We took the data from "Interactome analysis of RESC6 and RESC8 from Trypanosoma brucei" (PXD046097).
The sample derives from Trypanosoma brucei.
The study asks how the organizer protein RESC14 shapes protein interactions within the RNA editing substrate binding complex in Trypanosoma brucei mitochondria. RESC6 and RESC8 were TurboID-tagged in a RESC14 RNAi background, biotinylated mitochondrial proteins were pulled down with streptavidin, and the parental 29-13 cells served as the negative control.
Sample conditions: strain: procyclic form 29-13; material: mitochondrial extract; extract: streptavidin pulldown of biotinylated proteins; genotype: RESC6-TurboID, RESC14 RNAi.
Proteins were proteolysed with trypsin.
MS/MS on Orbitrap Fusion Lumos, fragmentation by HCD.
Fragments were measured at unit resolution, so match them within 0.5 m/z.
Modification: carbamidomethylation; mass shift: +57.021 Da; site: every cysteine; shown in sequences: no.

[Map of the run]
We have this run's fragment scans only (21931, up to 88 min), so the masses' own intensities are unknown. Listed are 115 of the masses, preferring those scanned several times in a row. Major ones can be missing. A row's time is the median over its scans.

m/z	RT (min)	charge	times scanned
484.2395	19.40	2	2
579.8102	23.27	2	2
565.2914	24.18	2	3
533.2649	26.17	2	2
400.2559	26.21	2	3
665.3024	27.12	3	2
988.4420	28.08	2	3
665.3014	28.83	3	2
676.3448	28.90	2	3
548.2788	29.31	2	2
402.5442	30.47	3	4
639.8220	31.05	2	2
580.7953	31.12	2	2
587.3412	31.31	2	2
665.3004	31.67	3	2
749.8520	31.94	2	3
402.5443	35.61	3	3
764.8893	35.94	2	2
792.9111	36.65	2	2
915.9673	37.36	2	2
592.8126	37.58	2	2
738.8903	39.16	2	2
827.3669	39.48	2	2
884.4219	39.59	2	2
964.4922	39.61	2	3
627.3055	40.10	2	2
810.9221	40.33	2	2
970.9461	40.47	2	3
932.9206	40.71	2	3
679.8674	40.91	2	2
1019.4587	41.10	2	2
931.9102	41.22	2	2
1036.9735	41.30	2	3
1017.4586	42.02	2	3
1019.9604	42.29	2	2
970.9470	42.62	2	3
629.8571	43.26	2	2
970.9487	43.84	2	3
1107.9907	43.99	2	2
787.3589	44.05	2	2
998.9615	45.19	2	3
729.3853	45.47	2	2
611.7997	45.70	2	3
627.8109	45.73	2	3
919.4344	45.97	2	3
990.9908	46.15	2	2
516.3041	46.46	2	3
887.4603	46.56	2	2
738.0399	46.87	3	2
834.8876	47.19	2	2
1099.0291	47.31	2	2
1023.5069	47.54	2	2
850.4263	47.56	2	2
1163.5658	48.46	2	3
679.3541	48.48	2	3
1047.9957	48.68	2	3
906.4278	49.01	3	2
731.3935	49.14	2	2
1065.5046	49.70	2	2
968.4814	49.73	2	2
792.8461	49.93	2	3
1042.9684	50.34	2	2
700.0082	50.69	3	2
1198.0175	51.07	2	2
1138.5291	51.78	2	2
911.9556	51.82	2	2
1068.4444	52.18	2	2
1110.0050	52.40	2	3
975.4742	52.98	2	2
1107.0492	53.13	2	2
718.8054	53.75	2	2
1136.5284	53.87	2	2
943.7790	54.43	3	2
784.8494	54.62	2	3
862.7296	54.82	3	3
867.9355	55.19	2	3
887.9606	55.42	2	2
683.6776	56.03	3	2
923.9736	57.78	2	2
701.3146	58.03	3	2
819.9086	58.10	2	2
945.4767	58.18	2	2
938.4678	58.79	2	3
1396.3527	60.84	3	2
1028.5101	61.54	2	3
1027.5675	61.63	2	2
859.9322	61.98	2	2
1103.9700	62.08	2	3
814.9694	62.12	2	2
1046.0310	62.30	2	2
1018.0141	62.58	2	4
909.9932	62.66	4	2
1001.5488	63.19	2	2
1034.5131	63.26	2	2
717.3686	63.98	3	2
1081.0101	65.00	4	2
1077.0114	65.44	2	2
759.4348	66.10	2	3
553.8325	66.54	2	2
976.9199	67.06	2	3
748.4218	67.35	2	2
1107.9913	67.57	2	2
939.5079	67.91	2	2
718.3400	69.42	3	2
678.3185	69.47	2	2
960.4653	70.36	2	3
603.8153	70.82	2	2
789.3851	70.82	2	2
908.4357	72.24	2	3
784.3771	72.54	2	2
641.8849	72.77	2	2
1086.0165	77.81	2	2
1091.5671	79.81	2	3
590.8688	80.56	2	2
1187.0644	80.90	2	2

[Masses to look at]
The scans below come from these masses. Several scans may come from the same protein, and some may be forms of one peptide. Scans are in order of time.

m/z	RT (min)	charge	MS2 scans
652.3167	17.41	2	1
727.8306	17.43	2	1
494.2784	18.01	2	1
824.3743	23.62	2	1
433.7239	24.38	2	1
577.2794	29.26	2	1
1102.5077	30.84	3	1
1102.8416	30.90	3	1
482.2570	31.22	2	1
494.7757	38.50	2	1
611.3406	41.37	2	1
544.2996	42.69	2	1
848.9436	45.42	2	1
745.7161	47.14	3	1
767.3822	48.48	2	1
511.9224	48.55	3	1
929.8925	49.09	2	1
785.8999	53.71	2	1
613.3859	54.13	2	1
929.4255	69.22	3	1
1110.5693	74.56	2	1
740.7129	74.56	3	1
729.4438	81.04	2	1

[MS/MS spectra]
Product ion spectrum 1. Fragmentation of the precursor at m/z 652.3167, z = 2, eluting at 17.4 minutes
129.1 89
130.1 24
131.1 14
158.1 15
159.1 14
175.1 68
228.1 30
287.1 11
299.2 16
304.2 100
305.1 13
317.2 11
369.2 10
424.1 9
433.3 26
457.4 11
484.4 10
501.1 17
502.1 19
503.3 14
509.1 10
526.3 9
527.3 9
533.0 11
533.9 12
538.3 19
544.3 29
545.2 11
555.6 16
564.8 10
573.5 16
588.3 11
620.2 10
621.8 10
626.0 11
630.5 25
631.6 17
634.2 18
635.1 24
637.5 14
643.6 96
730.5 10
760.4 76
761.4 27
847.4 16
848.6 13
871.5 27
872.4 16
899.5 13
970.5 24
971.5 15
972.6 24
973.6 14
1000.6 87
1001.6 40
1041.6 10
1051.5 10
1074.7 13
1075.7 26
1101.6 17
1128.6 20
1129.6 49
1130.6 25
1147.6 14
Peptide: ASSAARPTEEER
Estimated probability: 99%
From: Uncharacterized protein (Tb08.5H5.720, Q57UI2)
Annotation: y2 (304.2), parent-H2O++ (643.6), b10 (1000.6), y6 (760.4), y1 (175.1), b11 (1129.6), b10 isotope (1001.6), b3-H2O (228.1), b6 (544.3), b9 (871.5), y6 isotope (761.4), y3 (433.3), b11 isotope (1130.6), y8-NH3 (970.5), y10-NH3 (1128.6), a11 (1101.6), b4-H2O (299.2), y10++ (573.5), b9 isotope (872.4), y8-NH3 isotope (971.5), y7-NH3 (899.5), b6 isotope (545.2), b4 (317.2), b6-H2O (526.3)

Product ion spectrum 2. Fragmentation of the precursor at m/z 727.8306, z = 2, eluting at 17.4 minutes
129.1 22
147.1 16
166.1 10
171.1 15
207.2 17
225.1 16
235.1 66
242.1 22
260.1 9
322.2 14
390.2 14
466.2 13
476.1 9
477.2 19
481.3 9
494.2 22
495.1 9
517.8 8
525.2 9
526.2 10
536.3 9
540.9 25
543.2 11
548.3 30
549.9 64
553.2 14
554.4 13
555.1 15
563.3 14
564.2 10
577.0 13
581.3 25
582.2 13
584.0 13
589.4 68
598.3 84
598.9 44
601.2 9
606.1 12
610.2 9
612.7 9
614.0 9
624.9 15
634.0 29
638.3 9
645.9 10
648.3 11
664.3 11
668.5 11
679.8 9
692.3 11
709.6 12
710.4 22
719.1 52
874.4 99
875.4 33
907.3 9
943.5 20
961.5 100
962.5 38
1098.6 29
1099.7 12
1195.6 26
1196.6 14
Peptide: TSAPHSPNDASGGEK
Estimated probability: 99%
From: Uncharacterized protein (Tb08.5H5.720, Q57UI2)
Annotation: y10 (961.5), y9 (874.4), y12++ (598.3), y12-H2O++ (589.4), y11++ (549.9), parent-H2O++ (719.1), y10 isotope (962.5), y9 isotope (875.4), y6 (548.3), y13++ (634.0), y11 (1098.6), y12 (1195.6), b6 (581.3), b3-H2O (242.1), y1-H2O (129.1), b5 (494.2), y10-H2O (943.5), y5 (477.2), y1 (147.1), b2-H2O (171.1), y4 (390.2), y12 isotope (1196.6), b6-H2O (563.3), a5 (466.2), b6 isotope (582.2), y11 isotope (1099.7), b3 (260.1), b9 (907.3), b5 isotope (495.1)

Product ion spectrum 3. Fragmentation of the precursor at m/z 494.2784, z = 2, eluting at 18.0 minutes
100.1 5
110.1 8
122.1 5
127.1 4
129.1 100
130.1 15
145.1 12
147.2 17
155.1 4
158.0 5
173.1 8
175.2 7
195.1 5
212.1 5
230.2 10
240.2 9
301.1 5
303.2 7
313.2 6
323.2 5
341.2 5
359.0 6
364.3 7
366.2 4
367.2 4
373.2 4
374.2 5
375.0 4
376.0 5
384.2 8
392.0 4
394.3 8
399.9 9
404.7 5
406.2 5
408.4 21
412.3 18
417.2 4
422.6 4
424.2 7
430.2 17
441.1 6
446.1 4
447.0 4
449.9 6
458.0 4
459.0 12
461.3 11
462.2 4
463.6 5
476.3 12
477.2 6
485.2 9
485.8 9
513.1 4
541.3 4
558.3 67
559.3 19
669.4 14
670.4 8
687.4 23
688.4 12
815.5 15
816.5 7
Peptide: ATKEPSAGVK
Estimated probability: 99%
From: Uncharacterized protein (Tb08.5H5.720, Q57UI2)
Annotation: y1-H2O (129.1), y6 (558.3), y7 (687.4), y8++ (408.4), y6 isotope (559.3), b4-H2O (412.3), b4 (430.2), y1 (147.2), y8 (815.5), y7-H2O (669.4), a2 (145.1), y9++ (459.0), y7 isotope (688.4), y5 (461.3), parent-H2O++ (485.2), b2 (173.1), y8 isotope (816.5), y3 (303.2), y4 (374.2), b3 (301.1), b2-H2O (155.1), y5 isotope (462.2), y6-NH3 (541.3)

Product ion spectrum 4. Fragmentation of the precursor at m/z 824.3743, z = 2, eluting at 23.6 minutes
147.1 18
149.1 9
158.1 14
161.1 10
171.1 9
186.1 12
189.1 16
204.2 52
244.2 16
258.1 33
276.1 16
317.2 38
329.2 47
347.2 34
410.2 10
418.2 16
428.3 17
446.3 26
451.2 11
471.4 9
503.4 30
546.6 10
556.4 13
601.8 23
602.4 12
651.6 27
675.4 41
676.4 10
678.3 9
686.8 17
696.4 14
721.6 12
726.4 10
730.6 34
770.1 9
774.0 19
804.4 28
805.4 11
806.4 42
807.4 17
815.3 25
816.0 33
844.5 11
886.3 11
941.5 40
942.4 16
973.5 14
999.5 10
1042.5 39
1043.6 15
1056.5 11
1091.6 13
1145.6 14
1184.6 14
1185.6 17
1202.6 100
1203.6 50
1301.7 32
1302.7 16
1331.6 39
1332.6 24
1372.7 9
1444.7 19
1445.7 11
Peptide: TSSAVCTHEGDGELGK
Estimated probability: 99%
From: Uncharacterized protein (Tb08.5H5.720, Q57UI2)
Annotation: y11 (1202.6), y2 (204.2), y11 isotope (1203.6), b4-H2O (329.2), y7 (675.4), y9 (941.5), b13 (1331.6), y10 (1042.5), y3 (317.2), b4 (347.2), y14++ (730.6), b3-H2O (258.1), y12 (1301.7), y5 (503.4), y8 (804.4), y12++ (651.6), y4 or b5 (446.3), parent-H2O++ (815.3), b13 isotope (1332.6), y11++ or b12++ (601.8), b14 (1444.7), y15++ (774.0), y1 (147.1), b5-H2O or y4-H2O (428.3), y13++ (686.8), b2 (189.1), a5 (418.2), b3 (276.1), y12 isotope (1302.7), y9 isotope (942.4), y10 isotope (1043.6), y11-H2O or b12-H2O (1184.6), b11 (1145.6), b9 (973.5), y2-H2O (186.1), b14 isotope (1445.7), y8 isotope (805.4), b8 (844.5), a2 (161.1), y7 isotope (676.4), b2-H2O (171.1), y13 (1372.7), y9++ (471.4)

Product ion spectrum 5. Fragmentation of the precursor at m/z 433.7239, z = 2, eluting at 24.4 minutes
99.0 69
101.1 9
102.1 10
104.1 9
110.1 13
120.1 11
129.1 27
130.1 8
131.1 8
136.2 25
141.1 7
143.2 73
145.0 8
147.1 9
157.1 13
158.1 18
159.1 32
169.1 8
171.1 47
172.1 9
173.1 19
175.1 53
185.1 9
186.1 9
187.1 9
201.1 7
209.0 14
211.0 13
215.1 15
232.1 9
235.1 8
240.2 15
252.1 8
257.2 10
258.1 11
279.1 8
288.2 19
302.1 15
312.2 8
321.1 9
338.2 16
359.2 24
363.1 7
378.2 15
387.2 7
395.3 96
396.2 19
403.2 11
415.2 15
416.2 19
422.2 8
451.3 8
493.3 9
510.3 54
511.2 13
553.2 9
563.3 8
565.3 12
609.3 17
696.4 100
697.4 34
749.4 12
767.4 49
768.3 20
Peptide: VASVDYGR
Estimated probability: 99%
From: Uncharacterized protein (Tb08.5H5.720, Q57UI2)
Annotation: y6 (696.4), y3 (395.3), a2 (143.2), y4 (510.3), y1 (175.1), y7 (767.4), b2 (171.1), y6 isotope (697.4), immonium Y (136.2), y7 isotope (768.3), y3 isotope (396.2), y5 (609.3), y3-NH3 (378.2), y2-NH3 (215.1), b3-H2O (240.2), y4 isotope (511.2), y1-H2O (157.1), y7-H2O (749.4), b3 (258.1), y2 (232.1), y4-NH3 (493.3)

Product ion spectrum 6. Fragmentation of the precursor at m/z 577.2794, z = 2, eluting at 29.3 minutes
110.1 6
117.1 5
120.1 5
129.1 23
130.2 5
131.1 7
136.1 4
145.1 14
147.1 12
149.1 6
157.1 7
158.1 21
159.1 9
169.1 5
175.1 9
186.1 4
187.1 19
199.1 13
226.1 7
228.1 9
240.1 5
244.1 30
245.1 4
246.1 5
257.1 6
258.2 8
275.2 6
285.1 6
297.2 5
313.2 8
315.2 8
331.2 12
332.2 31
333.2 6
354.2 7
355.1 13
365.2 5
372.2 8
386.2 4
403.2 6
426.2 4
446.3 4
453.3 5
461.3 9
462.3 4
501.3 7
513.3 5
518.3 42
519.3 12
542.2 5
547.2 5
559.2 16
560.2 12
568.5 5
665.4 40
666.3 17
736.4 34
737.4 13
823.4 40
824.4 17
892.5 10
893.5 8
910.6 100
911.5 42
Peptide: SGVSSAFGEGQK
Estimated probability: 99%
From: Uncharacterized protein (Tb08.5H5.720, Q57UI2)
Annotation: y9 (910.6), y9 isotope (911.5), y5 (518.3), y8 (823.4), y6 (665.4), y7 (736.4), y3 (332.2), b3 (244.1), y1-H2O (129.1), y8 isotope (824.4), y6 isotope (666.3), b2 (145.1), y7 isotope (737.4), y5 isotope (519.3), y1 (147.1), b4 (331.2), y9-H2O (892.5), y4 (461.3), y2-NH3 (258.2), b4-H2O (313.2), y3-NH3 (315.2), y5-NH3 (501.3), b3-H2O (226.1), y2 (275.2), y2-H2O (257.1), immonium F (120.1), a2 (117.1)

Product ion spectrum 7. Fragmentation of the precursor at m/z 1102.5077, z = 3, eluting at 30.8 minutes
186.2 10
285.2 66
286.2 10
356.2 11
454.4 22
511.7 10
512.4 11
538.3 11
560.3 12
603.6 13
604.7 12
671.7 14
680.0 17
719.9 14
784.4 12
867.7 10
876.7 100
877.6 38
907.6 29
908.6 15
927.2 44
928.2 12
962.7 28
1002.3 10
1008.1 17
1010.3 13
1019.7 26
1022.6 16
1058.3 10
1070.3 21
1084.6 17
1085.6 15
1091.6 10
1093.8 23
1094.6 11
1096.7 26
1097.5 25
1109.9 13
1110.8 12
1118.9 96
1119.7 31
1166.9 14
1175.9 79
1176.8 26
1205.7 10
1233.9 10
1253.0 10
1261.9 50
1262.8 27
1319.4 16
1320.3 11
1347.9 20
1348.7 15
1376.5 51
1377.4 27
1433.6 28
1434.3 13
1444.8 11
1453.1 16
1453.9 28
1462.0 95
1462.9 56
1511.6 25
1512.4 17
Peptide: VGQVGNGGDGDNPTNATPSETEADDAHGLTRPR
Estimated probability: 99%
From: Uncharacterized protein (Tb08.5H5.720, Q57UI2)
Annotation: y16++ (876.7), y21++ (1118.9), y29++ (1462.0), y22++ (1175.9), b3 (285.2), y27++ (1376.5), y24++ (1261.9), y17++ (927.2), y8 (907.6), y18++ (962.7), y28++ (1433.6), parent-H2O+++ (1096.7), y19++ (1019.7), y30++ (1511.6), y8++ (454.4), y20++ or b12 (1070.3), y26++ (1347.9), y30+++ (1008.1), y9 (1022.6), y25++ (1319.4), y8 isotope (908.6), y13++ (719.9), b6-NH3 (538.3), y16-H2O++ (867.7)

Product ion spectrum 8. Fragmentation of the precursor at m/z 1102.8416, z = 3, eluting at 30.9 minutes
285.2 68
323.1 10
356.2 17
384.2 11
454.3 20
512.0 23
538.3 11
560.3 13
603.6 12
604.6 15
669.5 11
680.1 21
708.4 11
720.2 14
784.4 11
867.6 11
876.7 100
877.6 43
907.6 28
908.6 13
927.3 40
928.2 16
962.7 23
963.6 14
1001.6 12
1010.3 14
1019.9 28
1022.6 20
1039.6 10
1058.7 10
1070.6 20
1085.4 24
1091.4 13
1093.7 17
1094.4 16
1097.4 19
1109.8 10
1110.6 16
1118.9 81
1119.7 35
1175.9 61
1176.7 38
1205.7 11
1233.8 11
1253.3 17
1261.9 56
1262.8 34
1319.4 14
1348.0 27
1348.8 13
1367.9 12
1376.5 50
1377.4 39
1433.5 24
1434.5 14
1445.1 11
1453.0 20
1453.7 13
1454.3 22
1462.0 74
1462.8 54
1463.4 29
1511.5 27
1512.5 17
Compared with scan 7, this peptide measures about 1.00 Da heavier. Shared peaks include that scan's y21++, y22++, y24++, y26++, y27++, y28++, y29++ and y30++.
Peptide: VGQVGNGGDGDNPTN[Deamidated]ATPSETEADDAHGLTRPR
Estimated probability: 60%
Also possible: VGQVGNGGDGDN[Deamidated]PTNATPSETEADDAHGLTRPR [10%]
The doubt is over which residue is modified.
From: Uncharacterized protein (Tb08.5H5.720, Q57UI2), if the peptide is right
Annotation for the leading candidate: y16++ (876.7), y21++ (1118.9), y29++ (1462.0), b3 (285.2), y22++ (1175.9), y24++ (1261.9), y27++ (1376.5), y17++ (927.3), y8 (907.6), y19++ (1019.9), y26++ (1348.0), y30++ (1511.5), y28++ (1433.5), b23++ (1085.4), y18++ (962.7), y9++ (512.0), y8++ (454.3), y20++ or b12 (1070.6), y9 (1022.6), a4 (356.2), y24-H2O++ (1253.3), y13++ (720.2), y8 isotope (908.6), b4 (384.2), y23++ (1233.8), b9 (784.4), y16-H2O++ (867.6), y12++ or b8 (669.5), b6-NH3 (538.3)

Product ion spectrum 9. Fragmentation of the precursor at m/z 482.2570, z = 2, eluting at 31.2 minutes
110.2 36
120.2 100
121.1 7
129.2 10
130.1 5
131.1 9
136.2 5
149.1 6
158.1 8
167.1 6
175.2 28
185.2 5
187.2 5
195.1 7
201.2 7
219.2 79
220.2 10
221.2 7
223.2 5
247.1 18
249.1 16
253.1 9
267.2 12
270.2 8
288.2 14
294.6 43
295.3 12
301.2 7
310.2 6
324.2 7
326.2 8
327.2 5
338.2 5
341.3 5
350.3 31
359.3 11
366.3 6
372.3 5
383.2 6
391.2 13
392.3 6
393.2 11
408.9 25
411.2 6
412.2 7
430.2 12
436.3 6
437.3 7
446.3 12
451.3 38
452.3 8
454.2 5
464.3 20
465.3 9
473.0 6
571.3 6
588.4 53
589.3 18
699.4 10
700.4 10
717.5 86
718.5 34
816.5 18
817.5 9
Peptide: FVEHYLR
Estimated probability: 99%
From: Uncharacterized protein (Tb08.5H5.720, Q57UI2)
Annotation: y5 (717.5), a2 (219.2), y4 (588.4), y4++ (294.6), y3 (451.3), immonium H (110.2), y5 isotope (718.5), y1 (175.2), y6++ (408.9), y6 (816.5), y4 isotope (589.3), b2 (247.1), y2 (288.2), y5++ (359.3), y5-H2O (699.4), y6 isotope (817.5), y2-H2O (270.2), y3 isotope (452.3), y1-NH3 (158.1), y4-NH3 (571.3), immonium Y (136.2)

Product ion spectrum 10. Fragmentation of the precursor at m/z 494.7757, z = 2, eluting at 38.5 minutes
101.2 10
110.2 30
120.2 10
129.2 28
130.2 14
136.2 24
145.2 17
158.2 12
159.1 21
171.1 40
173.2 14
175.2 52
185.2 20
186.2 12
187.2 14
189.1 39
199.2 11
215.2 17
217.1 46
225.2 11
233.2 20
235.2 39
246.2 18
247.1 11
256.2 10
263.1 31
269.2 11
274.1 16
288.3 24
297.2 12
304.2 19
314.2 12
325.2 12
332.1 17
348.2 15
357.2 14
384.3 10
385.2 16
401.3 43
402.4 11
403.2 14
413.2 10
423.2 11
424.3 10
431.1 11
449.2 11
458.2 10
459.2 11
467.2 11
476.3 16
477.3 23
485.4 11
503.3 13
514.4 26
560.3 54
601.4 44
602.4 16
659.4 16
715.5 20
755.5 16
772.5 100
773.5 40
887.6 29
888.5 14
Peptide: TDGNSLLIR
Estimated probability: 99%
From: Uncharacterized protein (Tb08.5H5.720, Q57UI2)
Annotation: y7 (772.5), y1 (175.2), b2 (217.1), y5 (601.4), y3 (401.3), y7 isotope (773.5), a2 (189.1), y8 (887.6), y4 (514.4), y2 (288.3), y6 (715.5), a3 (246.2), y5 isotope (602.4), y7-NH3 (755.5), b3 (274.1), y8 isotope (888.5), y1-NH3 (158.2), y3 isotope (402.4), b2-H2O (199.2), y3-NH3 (384.3), b3-H2O (256.2), b5-NH3 (458.2)

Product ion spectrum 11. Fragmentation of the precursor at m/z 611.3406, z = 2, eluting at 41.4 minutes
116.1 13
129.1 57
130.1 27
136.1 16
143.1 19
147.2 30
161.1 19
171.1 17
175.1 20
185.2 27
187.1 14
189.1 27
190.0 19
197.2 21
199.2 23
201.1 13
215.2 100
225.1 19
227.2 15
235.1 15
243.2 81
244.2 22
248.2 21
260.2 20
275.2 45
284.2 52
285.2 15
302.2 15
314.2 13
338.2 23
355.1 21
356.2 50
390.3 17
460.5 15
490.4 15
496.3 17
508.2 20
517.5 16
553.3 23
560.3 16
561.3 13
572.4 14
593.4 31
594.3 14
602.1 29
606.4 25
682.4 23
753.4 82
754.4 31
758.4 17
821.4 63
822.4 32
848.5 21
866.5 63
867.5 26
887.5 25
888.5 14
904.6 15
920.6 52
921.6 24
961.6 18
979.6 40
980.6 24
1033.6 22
Peptide: ELLLAEYDKK
Estimated probability: 99%
From: Uncharacterized protein (Tb08.5H5.720, Q57UI2)
Annotation: a2 (215.2), y6 (753.4), b2 (243.2), y7 (866.5), y1-H2O (129.1), b3 (356.2), y2 (275.2), y8 (979.6), y6 isotope (754.4), y1 (147.2), y7 isotope (867.5), y8 isotope (980.6), y5 (682.4), y4 (553.3), b3-H2O (338.2), y7-H2O (848.5), b2-H2O (225.1), y8-H2O (961.6), y3 (390.3), immonium Y (136.1), y8++ (490.4)

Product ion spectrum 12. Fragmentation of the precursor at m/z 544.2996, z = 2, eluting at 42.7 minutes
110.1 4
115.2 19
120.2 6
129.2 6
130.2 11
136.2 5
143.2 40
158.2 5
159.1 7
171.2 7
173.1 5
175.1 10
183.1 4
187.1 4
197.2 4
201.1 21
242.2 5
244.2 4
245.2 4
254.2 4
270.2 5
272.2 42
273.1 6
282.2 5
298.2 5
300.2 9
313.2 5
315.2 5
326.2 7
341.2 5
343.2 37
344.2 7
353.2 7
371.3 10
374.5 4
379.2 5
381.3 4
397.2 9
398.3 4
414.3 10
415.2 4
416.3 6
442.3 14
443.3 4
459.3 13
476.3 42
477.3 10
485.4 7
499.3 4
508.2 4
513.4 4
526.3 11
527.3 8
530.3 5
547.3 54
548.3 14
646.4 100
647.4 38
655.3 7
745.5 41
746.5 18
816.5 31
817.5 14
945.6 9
Peptide: AAEAVVAPFGR
Estimated probability: 99%
From: Uncharacterized protein (Tb08.5H5.720, Q57UI2)
Annotation: y6 (646.4), y5 (547.3), b3 (272.2), y4 (476.3), y7 (745.5), b2 (143.2), y6 isotope (647.4), b4 (343.2), y8 (816.5), a2 (115.2), y7 isotope (746.5), b5 (442.3), y8 isotope (817.5), y5 isotope (548.3), y4-NH3 (459.3), a5 (414.3), y4 isotope (477.3), y1 (175.1), y9 (945.6), immonium F (120.2), y1-NH3 (158.2), a4 (315.2), y5-NH3 (530.3), y3 (379.2), a6 (513.4), b3-H2O (254.2), b5 isotope (443.3), a3 (244.2)

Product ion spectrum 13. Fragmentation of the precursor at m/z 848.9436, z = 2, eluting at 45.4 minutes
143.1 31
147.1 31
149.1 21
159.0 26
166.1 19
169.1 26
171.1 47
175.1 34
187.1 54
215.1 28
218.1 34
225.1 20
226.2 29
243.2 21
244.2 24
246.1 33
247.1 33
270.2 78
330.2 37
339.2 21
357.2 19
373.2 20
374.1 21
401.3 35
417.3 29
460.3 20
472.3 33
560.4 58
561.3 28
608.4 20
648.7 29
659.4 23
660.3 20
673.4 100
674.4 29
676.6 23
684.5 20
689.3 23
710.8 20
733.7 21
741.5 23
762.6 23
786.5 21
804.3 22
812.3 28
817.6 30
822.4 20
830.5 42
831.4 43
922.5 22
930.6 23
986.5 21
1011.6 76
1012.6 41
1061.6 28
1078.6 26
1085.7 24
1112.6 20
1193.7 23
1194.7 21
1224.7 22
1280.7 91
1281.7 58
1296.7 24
Peptide: AVVM[Oxidation]PATPQIPSNMPK
Estimated probability: 98%
From: Uncharacterized protein (Tb08.5H5.720, Q57UI2)
Annotation: y6 (673.4), y12 (1280.7), b3 (270.2), y9 (1011.6), y12 isotope (1281.7), b2 (171.1), y9 isotope (1012.6), y1 (147.1), a2 (143.1), y2-H2O (226.2), y6 isotope (674.4), b4 (417.3), y2 (244.2), y7 (786.5), y10 (1112.6), y3-H2O (357.2)

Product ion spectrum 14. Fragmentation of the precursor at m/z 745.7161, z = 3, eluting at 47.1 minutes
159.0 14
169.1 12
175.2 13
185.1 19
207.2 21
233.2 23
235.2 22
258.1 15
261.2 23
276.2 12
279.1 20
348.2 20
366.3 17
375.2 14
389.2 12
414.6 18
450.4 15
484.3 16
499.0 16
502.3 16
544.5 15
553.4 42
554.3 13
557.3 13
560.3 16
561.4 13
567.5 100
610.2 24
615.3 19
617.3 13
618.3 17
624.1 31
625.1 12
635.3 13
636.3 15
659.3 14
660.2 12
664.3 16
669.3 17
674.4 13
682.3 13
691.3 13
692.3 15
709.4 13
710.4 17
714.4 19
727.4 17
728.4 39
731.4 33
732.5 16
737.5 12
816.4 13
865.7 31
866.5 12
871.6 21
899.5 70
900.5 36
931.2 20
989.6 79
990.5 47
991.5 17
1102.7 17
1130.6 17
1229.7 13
Peptide: RPSGYGLPAPHLPEAGEMVEK
Estimated probability: 99%
From: Uncharacterized protein (Tb08.5H5.720, Q57UI2)
Annotation: b11++ (567.5), y9 (989.6), b9 (899.5), y9 isotope (990.5), b9 isotope (900.5), b7 (731.4), b17++ (865.7), b12++ (624.1), b18++ (931.2), b7-NH3 (714.4), b6 (618.3), b7++ (366.3), y10 (1102.7), b10++ (499.0), b7 isotope (732.5), b9++ (450.4), y6 (692.3), y2-H2O (258.1), y3 (375.2), y6-H2O (674.4), y5 (635.3), y5-H2O (617.3), y2 (276.2)

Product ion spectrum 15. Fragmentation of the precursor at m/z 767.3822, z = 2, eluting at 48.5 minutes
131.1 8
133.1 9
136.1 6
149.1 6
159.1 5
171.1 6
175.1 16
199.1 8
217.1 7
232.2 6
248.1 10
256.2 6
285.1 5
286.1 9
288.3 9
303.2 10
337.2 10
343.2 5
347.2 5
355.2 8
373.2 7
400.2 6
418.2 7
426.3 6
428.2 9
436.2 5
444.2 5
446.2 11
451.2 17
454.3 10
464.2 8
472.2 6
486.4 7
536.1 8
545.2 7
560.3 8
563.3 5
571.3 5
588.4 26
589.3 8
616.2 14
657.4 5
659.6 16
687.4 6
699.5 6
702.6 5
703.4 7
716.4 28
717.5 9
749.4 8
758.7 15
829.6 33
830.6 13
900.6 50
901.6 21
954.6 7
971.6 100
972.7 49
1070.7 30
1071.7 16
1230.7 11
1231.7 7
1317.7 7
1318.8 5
Peptide: ESSCVAALQHYLR
Estimated probability: 99%
From: Uncharacterized protein (Tb08.5H5.720, Q57UI2)
Annotation: y8 (971.6), y7 (900.6), y8 isotope (972.7), y6 (829.6), y9 (1070.7), y5 (716.4), y4 (588.4), y7 isotope (901.6), y3 (451.2), y9 isotope (1071.7), y1 (175.1), y11++ (659.6), parent-H2O++ (758.7), y10++ or b6-H2O (616.2), y6 isotope (830.6), y10 (1230.7), b4-H2O (446.2), y5 isotope (717.5), b3-H2O (286.1), y2 (288.3), b2-H2O (199.1), y4 isotope (589.3), y9++ (536.1), b4 (464.2), y8++ (486.4), y11 (1317.7), b5-H2O (545.2), y8-NH3 (954.6), y10 isotope (1231.7), b2 (217.1), immonium Y (136.1), b7-H2O (687.4), y5-NH3 (699.5), a4 (436.2), y4-NH3 (571.3), b5 (563.3), y11 isotope (1318.8)

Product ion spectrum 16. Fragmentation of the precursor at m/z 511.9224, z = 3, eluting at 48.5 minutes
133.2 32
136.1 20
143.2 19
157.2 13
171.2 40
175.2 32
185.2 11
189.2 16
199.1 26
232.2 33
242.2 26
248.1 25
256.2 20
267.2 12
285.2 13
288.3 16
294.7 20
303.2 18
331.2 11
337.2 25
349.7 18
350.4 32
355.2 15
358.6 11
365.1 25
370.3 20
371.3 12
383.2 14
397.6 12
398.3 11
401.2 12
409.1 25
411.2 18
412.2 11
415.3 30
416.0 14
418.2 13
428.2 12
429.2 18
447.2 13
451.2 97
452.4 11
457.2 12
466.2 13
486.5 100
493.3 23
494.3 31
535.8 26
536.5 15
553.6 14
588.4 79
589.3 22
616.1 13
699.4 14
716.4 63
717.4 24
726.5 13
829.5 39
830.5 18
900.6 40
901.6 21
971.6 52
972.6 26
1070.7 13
The same neutral mass as scan 15, at another charge and at about the same time. Recurring here: scan 15's y4, y5, y6, y7, y8, y8++, y9 and y9++.
Peptide: ESSCVAALQHYLR
Estimated probability: 99%
From: Uncharacterized protein (Tb08.5H5.720, Q57UI2)
Annotation: y8++ (486.5), y7++ or y3 (451.2), y4 (588.4), y5 (716.4), y8 (971.6), y7 (900.6), y6 (829.5), y1 (175.2), y6++ (415.3), b2-H2O (199.1), y8 isotope (972.6), y9++ (535.8), y5 isotope (717.4), y4 isotope (589.3), y7 isotope (901.6), immonium Y (136.1), y6 isotope (830.5), a2 (189.2), y2 (288.3), y5-NH3 (699.4), y1-H2O (157.2), y10++ (616.1), y9 (1070.7)

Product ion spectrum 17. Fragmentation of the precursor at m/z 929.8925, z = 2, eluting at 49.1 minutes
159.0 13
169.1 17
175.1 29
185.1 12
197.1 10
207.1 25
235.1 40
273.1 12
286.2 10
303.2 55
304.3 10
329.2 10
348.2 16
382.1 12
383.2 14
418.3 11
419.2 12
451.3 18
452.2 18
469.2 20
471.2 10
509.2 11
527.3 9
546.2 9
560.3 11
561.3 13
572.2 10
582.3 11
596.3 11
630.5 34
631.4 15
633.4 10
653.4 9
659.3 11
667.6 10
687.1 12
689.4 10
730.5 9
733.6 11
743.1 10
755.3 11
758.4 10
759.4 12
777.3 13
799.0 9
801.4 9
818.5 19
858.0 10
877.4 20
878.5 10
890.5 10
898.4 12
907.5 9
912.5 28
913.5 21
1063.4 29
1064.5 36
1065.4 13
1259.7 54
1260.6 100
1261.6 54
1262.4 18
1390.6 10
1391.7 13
Peptide: AYFSMPVGECSPDDQR
Estimated probability: 99%
From: Uncharacterized protein (Tb08.5H5.720, Q57UI2)
Annotation: y2 (303.2), y11 (1259.7), b2 (235.1), y11++ or y5 (630.5), y9 (1063.4), y1 (175.1), a2 (207.1), b4 (469.2), y7 (877.4), b4-H2O (451.3), b3 (382.1), y3 (418.3), b5-H2O (582.3), y2-NH3 (286.2), y7 isotope (878.5), y12 (1390.6), a5 (572.2)

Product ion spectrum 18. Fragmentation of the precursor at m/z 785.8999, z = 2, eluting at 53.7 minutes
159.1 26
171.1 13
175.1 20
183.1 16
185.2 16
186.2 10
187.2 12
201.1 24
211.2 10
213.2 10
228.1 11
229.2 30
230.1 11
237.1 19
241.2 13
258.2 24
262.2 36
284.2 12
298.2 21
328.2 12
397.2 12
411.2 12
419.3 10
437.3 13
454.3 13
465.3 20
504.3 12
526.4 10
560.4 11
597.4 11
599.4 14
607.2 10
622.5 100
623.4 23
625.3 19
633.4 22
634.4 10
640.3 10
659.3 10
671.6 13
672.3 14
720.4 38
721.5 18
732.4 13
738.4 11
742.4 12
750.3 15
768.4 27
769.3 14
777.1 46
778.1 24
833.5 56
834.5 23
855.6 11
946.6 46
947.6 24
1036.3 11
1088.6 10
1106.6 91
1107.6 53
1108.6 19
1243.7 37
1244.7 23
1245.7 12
Peptide: EVVHCILSEIESR
Estimated probability: 99%
From: Uncharacterized protein (Tb08.5H5.720, Q57UI2)
Annotation: y10++ (622.5), y9 (1106.6), y7 (833.5), y9 isotope (1107.6), y8 (946.6), parent-H2O++ (777.1), y6 (720.4), y10 (1243.7), y2 (262.2), b2 (229.2), y8 isotope (947.6), a2 (201.1), y7 isotope (834.5), y10 isotope (1244.7), y5 (633.4), y1 (175.1), b4 (465.3), b5 (625.3), y6 isotope (721.5), a4 (437.3), b3 (328.2), y4 (504.3), b6 (738.4), a5 (597.4), b2-H2O (211.2), y5 isotope (634.4), b5-H2O (607.2)

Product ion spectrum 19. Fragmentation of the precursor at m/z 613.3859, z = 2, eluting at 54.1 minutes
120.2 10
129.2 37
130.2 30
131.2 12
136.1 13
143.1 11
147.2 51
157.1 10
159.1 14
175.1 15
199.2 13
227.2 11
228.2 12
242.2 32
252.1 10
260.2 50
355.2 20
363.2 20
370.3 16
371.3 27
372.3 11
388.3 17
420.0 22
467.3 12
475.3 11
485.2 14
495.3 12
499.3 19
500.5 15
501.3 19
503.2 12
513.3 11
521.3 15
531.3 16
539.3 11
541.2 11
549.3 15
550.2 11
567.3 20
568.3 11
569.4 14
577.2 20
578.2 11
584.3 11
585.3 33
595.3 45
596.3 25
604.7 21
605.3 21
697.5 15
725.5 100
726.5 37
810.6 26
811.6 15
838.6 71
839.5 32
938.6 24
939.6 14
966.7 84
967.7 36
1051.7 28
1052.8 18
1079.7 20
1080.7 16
Peptide: RDGGLLLLQLK
Estimated probability: 85%
From: Uncharacterized protein (Tb08.5H5.720, Q57UI2)
Annotation: b7 (725.5), b9 (966.7), b8 (838.6), y1 (147.2), y2 (260.2), b7 isotope (726.5), a1 (129.2), b9 isotope (967.7), b8 isotope (839.5), y2-H2O (242.2), y10-H2O or a10 (1051.7), y3-NH3 (371.3), a8 (810.6), a9 (938.6), b8++ (420.0), parent-H2O++ (604.7), b10 (1079.7), y4 (501.3), b5 (499.3), y3 (388.3), y3-H2O (370.3), b10 isotope (1080.7), a7 (697.5)

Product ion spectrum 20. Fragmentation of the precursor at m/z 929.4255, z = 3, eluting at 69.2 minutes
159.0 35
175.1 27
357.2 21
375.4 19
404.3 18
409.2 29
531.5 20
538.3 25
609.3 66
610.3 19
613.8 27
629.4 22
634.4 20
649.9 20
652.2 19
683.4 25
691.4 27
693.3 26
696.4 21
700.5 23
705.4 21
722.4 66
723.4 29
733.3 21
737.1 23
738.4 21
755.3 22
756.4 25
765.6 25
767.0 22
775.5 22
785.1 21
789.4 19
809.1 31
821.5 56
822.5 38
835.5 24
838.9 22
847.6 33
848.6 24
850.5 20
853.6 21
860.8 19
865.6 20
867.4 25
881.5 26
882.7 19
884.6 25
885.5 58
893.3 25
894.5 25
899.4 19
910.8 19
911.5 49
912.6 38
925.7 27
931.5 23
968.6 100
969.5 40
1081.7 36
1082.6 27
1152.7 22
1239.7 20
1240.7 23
Peptide: SATDSDAETHAATCESALFVLAEFSR
Estimated probability: 99%
From: Uncharacterized protein (Tb08.5H5.720, Q57UI2)
Annotation: y8 (968.6), y5 (609.3), y6 (722.4), y7 (821.5), y8 isotope (969.5), y7 isotope (822.5), y9 (1081.7), b2 (159.0), b16-H2O++ (809.1), y3 (409.2), y6 isotope (723.4), y9 isotope (1082.6), y1 (175.1), y4 (538.3), y10 (1152.7), y6-NH3 (705.4), b4-H2O (357.2), b17++ (853.6), y11 (1239.7), y5 isotope (610.3)

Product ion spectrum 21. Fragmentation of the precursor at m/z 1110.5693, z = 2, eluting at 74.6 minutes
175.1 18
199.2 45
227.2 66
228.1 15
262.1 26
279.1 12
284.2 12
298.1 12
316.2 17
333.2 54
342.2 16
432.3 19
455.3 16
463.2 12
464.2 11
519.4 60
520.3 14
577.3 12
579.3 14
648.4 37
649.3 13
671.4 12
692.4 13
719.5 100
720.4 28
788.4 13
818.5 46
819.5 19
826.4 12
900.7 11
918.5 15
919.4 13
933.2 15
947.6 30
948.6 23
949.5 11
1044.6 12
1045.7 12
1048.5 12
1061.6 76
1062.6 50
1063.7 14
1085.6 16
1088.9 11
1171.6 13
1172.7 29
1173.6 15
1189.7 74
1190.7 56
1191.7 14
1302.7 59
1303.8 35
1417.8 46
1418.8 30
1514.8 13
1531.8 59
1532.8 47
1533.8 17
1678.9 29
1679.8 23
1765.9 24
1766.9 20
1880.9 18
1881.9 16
Peptide: LLLDSFNDLQNEVAESVASR
Estimated probability: 99%
From: Uncharacterized protein (Tb08.5H5.720, Q57UI2)
Annotation: y7 (719.5), y10 (1061.6), y11 (1189.7), b2 (227.2), y5 (519.4), y12 (1302.7), y14 (1531.8), y11 isotope (1190.7), y3 (333.2), y10 isotope (1062.6), y14 isotope (1532.8), y13 (1417.8), y8 (818.5), a2 (199.2), y6 (648.4), y12 isotope (1303.8), y13 isotope (1418.8), y9 (947.6), y15 (1678.9), y11-NH3 (1172.7), y7 isotope (720.4), y2 (262.1), y16 (1765.9), y15 isotope (1679.8), y16 isotope (1766.9), y8 isotope (819.5), y4 (432.3), y17 (1880.9), y1 (175.1), y3-NH3 (316.2), b4 (455.3), y17 isotope (1881.9), y11-NH3 isotope (1173.6), b8 (918.5), y5 isotope (520.3), y14-NH3 (1514.8), y6 isotope (649.3), y11-H2O (1171.6), y10-NH3 (1044.6), b6-H2O (671.4), b8-H2O (900.7)

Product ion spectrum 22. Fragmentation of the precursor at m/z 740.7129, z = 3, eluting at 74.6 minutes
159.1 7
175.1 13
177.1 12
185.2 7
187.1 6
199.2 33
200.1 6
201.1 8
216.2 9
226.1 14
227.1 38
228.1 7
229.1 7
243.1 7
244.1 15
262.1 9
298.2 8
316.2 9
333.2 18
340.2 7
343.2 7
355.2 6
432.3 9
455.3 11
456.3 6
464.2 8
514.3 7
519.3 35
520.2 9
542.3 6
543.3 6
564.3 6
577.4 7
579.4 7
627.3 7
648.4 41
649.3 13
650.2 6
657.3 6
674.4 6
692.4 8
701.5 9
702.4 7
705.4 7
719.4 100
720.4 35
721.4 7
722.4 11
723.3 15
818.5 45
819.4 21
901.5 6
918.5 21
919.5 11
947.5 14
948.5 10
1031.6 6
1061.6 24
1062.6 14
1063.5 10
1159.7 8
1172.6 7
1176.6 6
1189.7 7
Same neutral mass as scan 21, at another charge and at about the same time. Recurring here: that scan's y4, y5, y6, y7, y8, y9, y10 and y11.
Peptide: LLLDSFNDLQNEVAESVASR
Estimated probability: 99%
From: Uncharacterized protein (Tb08.5H5.720, Q57UI2)
Annotation: y7 (719.4), y8 (818.5), y6 (648.4), b2 (227.1), y7 isotope (720.4), y5 (519.3), a2 (199.2), y10 (1061.6), y8 isotope (819.4), b8 (918.5), y3 (333.2), y2-H2O (244.1), y10 isotope (1062.6), y9 (947.5), y6 isotope (649.3), y1 (175.1), b8 isotope (919.5), b4 (455.3), y9 isotope (948.5), y4 (432.3), y5 isotope (520.2), y2 (262.1), y3-NH3 (316.2), b10 (1159.7), y11-NH3 (1172.6), b3 (340.2), y11 (1189.7), b5 (542.3), b8-NH3 (901.5), b9 (1031.6)

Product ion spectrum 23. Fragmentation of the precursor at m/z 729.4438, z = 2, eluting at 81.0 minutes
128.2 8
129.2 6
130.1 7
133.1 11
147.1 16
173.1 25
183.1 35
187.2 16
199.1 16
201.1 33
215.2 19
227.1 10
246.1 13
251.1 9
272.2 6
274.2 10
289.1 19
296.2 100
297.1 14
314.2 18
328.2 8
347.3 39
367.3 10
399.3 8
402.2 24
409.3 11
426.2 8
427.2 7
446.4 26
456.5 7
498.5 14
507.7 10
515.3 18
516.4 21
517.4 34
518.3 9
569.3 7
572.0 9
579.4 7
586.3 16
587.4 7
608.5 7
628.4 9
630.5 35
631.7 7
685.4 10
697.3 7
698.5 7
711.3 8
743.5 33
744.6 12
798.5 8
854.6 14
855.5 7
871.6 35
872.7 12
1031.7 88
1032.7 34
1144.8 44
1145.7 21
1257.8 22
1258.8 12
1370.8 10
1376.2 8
Peptide: VTLLCQLLAVTVK
Estimated probability: 99%
From: Uncharacterized protein (Tb08.5H5.720, Q57UI2)
Annotation: b3-H2O (296.2), y9 (1031.7), y10 (1144.8), y3 (347.3), y8 (871.6), y6 (630.5), b2-H2O (183.1), y5 (517.4), y9 isotope (1032.7), b2 (201.1), y7 (743.5), y4 (446.4), a2 (173.1), y11 (1257.8), y9++ (516.4), y10 isotope (1145.7), b3 (314.2), y1 (147.1), y8-NH3 (854.6), y2 (246.1), y7 isotope (744.6), y8 isotope (872.7), y11 isotope (1258.8), b4-H2O (409.3), y5 isotope (518.3), a4 (399.3), y8-NH3 isotope (855.5), y1-NH3 (130.1), b6-NH3 (698.5), b5-H2O (569.3), y6 isotope (631.7), b6-H2O (697.3)

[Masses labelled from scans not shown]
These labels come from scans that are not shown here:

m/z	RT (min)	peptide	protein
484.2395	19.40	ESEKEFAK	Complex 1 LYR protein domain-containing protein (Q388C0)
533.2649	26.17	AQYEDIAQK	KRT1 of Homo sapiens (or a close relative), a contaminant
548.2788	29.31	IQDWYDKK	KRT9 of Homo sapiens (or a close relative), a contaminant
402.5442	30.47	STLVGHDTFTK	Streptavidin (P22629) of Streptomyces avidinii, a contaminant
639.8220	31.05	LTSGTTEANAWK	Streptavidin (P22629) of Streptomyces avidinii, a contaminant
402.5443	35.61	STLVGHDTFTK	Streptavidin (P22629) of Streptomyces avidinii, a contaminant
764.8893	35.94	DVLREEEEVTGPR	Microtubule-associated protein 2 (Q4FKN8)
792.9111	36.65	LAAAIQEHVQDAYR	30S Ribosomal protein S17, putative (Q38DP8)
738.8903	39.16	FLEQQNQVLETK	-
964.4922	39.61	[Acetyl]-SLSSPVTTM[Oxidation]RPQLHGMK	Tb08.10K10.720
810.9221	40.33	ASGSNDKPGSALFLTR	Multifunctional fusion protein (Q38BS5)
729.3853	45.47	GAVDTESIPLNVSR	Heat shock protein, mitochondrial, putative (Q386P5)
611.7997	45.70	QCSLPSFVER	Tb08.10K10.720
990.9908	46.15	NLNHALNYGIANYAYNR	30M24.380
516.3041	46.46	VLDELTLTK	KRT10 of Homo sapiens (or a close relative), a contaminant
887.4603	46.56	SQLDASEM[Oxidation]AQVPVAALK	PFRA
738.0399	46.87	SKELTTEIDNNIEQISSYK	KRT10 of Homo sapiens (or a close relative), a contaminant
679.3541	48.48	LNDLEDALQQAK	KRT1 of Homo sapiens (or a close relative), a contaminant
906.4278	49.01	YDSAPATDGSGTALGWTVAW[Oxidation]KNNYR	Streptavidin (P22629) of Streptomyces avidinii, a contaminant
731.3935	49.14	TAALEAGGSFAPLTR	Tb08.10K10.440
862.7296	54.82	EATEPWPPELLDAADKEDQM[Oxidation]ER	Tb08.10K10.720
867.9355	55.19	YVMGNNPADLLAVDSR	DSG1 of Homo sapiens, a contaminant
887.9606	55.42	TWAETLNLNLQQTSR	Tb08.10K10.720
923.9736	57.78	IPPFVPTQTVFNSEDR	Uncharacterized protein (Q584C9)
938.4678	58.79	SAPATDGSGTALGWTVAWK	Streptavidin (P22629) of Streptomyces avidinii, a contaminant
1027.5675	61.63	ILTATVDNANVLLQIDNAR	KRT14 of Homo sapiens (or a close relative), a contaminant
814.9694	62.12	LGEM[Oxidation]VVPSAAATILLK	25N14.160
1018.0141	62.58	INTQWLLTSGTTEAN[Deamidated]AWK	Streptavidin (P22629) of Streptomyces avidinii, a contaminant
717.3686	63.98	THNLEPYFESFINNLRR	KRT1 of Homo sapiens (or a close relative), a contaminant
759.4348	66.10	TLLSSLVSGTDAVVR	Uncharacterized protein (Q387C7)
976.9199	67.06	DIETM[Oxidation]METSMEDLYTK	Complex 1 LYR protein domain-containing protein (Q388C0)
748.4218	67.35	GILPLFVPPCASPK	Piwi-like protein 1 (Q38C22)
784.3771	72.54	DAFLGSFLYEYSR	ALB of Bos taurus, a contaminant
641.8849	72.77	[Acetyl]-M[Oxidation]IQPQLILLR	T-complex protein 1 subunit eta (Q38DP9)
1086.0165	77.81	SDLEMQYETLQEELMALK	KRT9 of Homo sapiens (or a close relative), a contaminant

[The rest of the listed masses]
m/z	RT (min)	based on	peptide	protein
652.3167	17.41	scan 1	ASSAARPTEEER	Tb08.5H5.720
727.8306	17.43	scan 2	TSAPHSPNDASGGEK	Tb08.5H5.720
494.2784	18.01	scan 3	ATKEPSAGVK	Tb08.5H5.720
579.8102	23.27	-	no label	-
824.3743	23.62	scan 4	TSSAVCTHEGDGELGK	Tb08.5H5.720
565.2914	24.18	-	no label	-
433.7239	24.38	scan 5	VASVDYGR	Tb08.5H5.720
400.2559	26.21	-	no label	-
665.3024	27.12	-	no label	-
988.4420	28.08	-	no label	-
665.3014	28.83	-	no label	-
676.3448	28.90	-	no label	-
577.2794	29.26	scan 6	SGVSSAFGEGQK	Tb08.5H5.720
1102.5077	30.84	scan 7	VGQVGNGGDGDNPTNATPSETEADDAHGLTRPR	Tb08.5H5.720
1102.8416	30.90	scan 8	VGQVGNGGDGDNPTN[Deamidated]ATPSETEADDAHGLTRPR (uncertain)	Tb08.5H5.720, if the peptide is right
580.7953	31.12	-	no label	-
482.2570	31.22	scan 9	FVEHYLR	Tb08.5H5.720
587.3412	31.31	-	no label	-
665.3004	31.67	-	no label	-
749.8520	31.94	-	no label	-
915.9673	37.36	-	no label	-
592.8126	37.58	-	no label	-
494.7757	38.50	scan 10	TDGNSLLIR	Tb08.5H5.720
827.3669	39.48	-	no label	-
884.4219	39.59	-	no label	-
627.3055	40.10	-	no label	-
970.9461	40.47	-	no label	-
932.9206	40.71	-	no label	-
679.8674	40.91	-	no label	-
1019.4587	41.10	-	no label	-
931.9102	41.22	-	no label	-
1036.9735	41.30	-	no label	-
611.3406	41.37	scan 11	ELLLAEYDKK	Tb08.5H5.720
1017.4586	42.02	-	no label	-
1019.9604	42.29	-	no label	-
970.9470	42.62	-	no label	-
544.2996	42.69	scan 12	AAEAVVAPFGR	Tb08.5H5.720
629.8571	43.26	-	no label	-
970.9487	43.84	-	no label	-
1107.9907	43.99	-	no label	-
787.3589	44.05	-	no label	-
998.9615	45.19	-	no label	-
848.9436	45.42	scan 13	AVVM[Oxidation]PATPQIPSNMPK	Tb08.5H5.720
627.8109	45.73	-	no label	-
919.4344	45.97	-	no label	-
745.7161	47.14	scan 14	RPSGYGLPAPHLPEAGEMVEK	Tb08.5H5.720
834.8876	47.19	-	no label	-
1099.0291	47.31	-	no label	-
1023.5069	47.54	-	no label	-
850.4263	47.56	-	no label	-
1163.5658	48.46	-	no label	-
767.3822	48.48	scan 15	ESSCVAALQHYLR	Tb08.5H5.720
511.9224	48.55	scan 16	ESSCVAALQHYLR	Tb08.5H5.720
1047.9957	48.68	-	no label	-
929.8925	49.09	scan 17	AYFSMPVGECSPDDQR	Tb08.5H5.720
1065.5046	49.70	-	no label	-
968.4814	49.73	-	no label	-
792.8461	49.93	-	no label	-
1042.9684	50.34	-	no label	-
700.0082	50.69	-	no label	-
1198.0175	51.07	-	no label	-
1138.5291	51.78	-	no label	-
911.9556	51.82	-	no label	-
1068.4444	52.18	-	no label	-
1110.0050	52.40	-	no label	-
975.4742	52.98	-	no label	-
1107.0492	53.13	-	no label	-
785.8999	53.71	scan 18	EVVHCILSEIESR	Tb08.5H5.720
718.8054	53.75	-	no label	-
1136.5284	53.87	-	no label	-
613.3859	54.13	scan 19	RDGGLLLLQLK	Tb08.5H5.720
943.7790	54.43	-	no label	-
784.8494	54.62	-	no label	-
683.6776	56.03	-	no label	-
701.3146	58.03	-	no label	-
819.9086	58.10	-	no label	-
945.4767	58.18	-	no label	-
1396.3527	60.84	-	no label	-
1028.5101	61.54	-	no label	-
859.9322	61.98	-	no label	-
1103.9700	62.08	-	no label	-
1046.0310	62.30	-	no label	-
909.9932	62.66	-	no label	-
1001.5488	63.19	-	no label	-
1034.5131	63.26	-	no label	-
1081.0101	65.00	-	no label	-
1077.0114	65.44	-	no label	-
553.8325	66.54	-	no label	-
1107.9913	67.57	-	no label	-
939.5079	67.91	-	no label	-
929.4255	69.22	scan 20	SATDSDAETHAATCESALFVLAEFSR	Tb08.5H5.720
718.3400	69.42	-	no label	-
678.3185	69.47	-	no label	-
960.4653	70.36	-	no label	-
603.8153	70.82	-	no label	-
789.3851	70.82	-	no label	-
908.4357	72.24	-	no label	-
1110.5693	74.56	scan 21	LLLDSFNDLQNEVAESVASR	Tb08.5H5.720
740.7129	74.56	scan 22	LLLDSFNDLQNEVAESVASR	Tb08.5H5.720
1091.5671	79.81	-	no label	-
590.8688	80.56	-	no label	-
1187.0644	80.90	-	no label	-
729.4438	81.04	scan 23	VTLLCQLLAVTVK	Tb08.5H5.720

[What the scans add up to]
- Scans 1, 2, 3, 4, 5, 6, 7, 9, 10, 11, 12, 13, 14, 15, 16, 17, 18, 19, 20, 21, 22 and 23: 20 peptides of Uncharacterized protein (Tb08.5H5.720, Q57UI2). These scans cover residues 55-65, 70-79, 108-132, 159-169, 307-319, 516-548, 657-672, 770-781, 954-979, 994-1002, 1018-1038, 1083-1095, 1157-1163, 1275-1290, 1350-1364, 1382-1397, 1485-1492, 1631-1640 and 1649-1668 of its 2880 residues. Scan 8 may belong here too.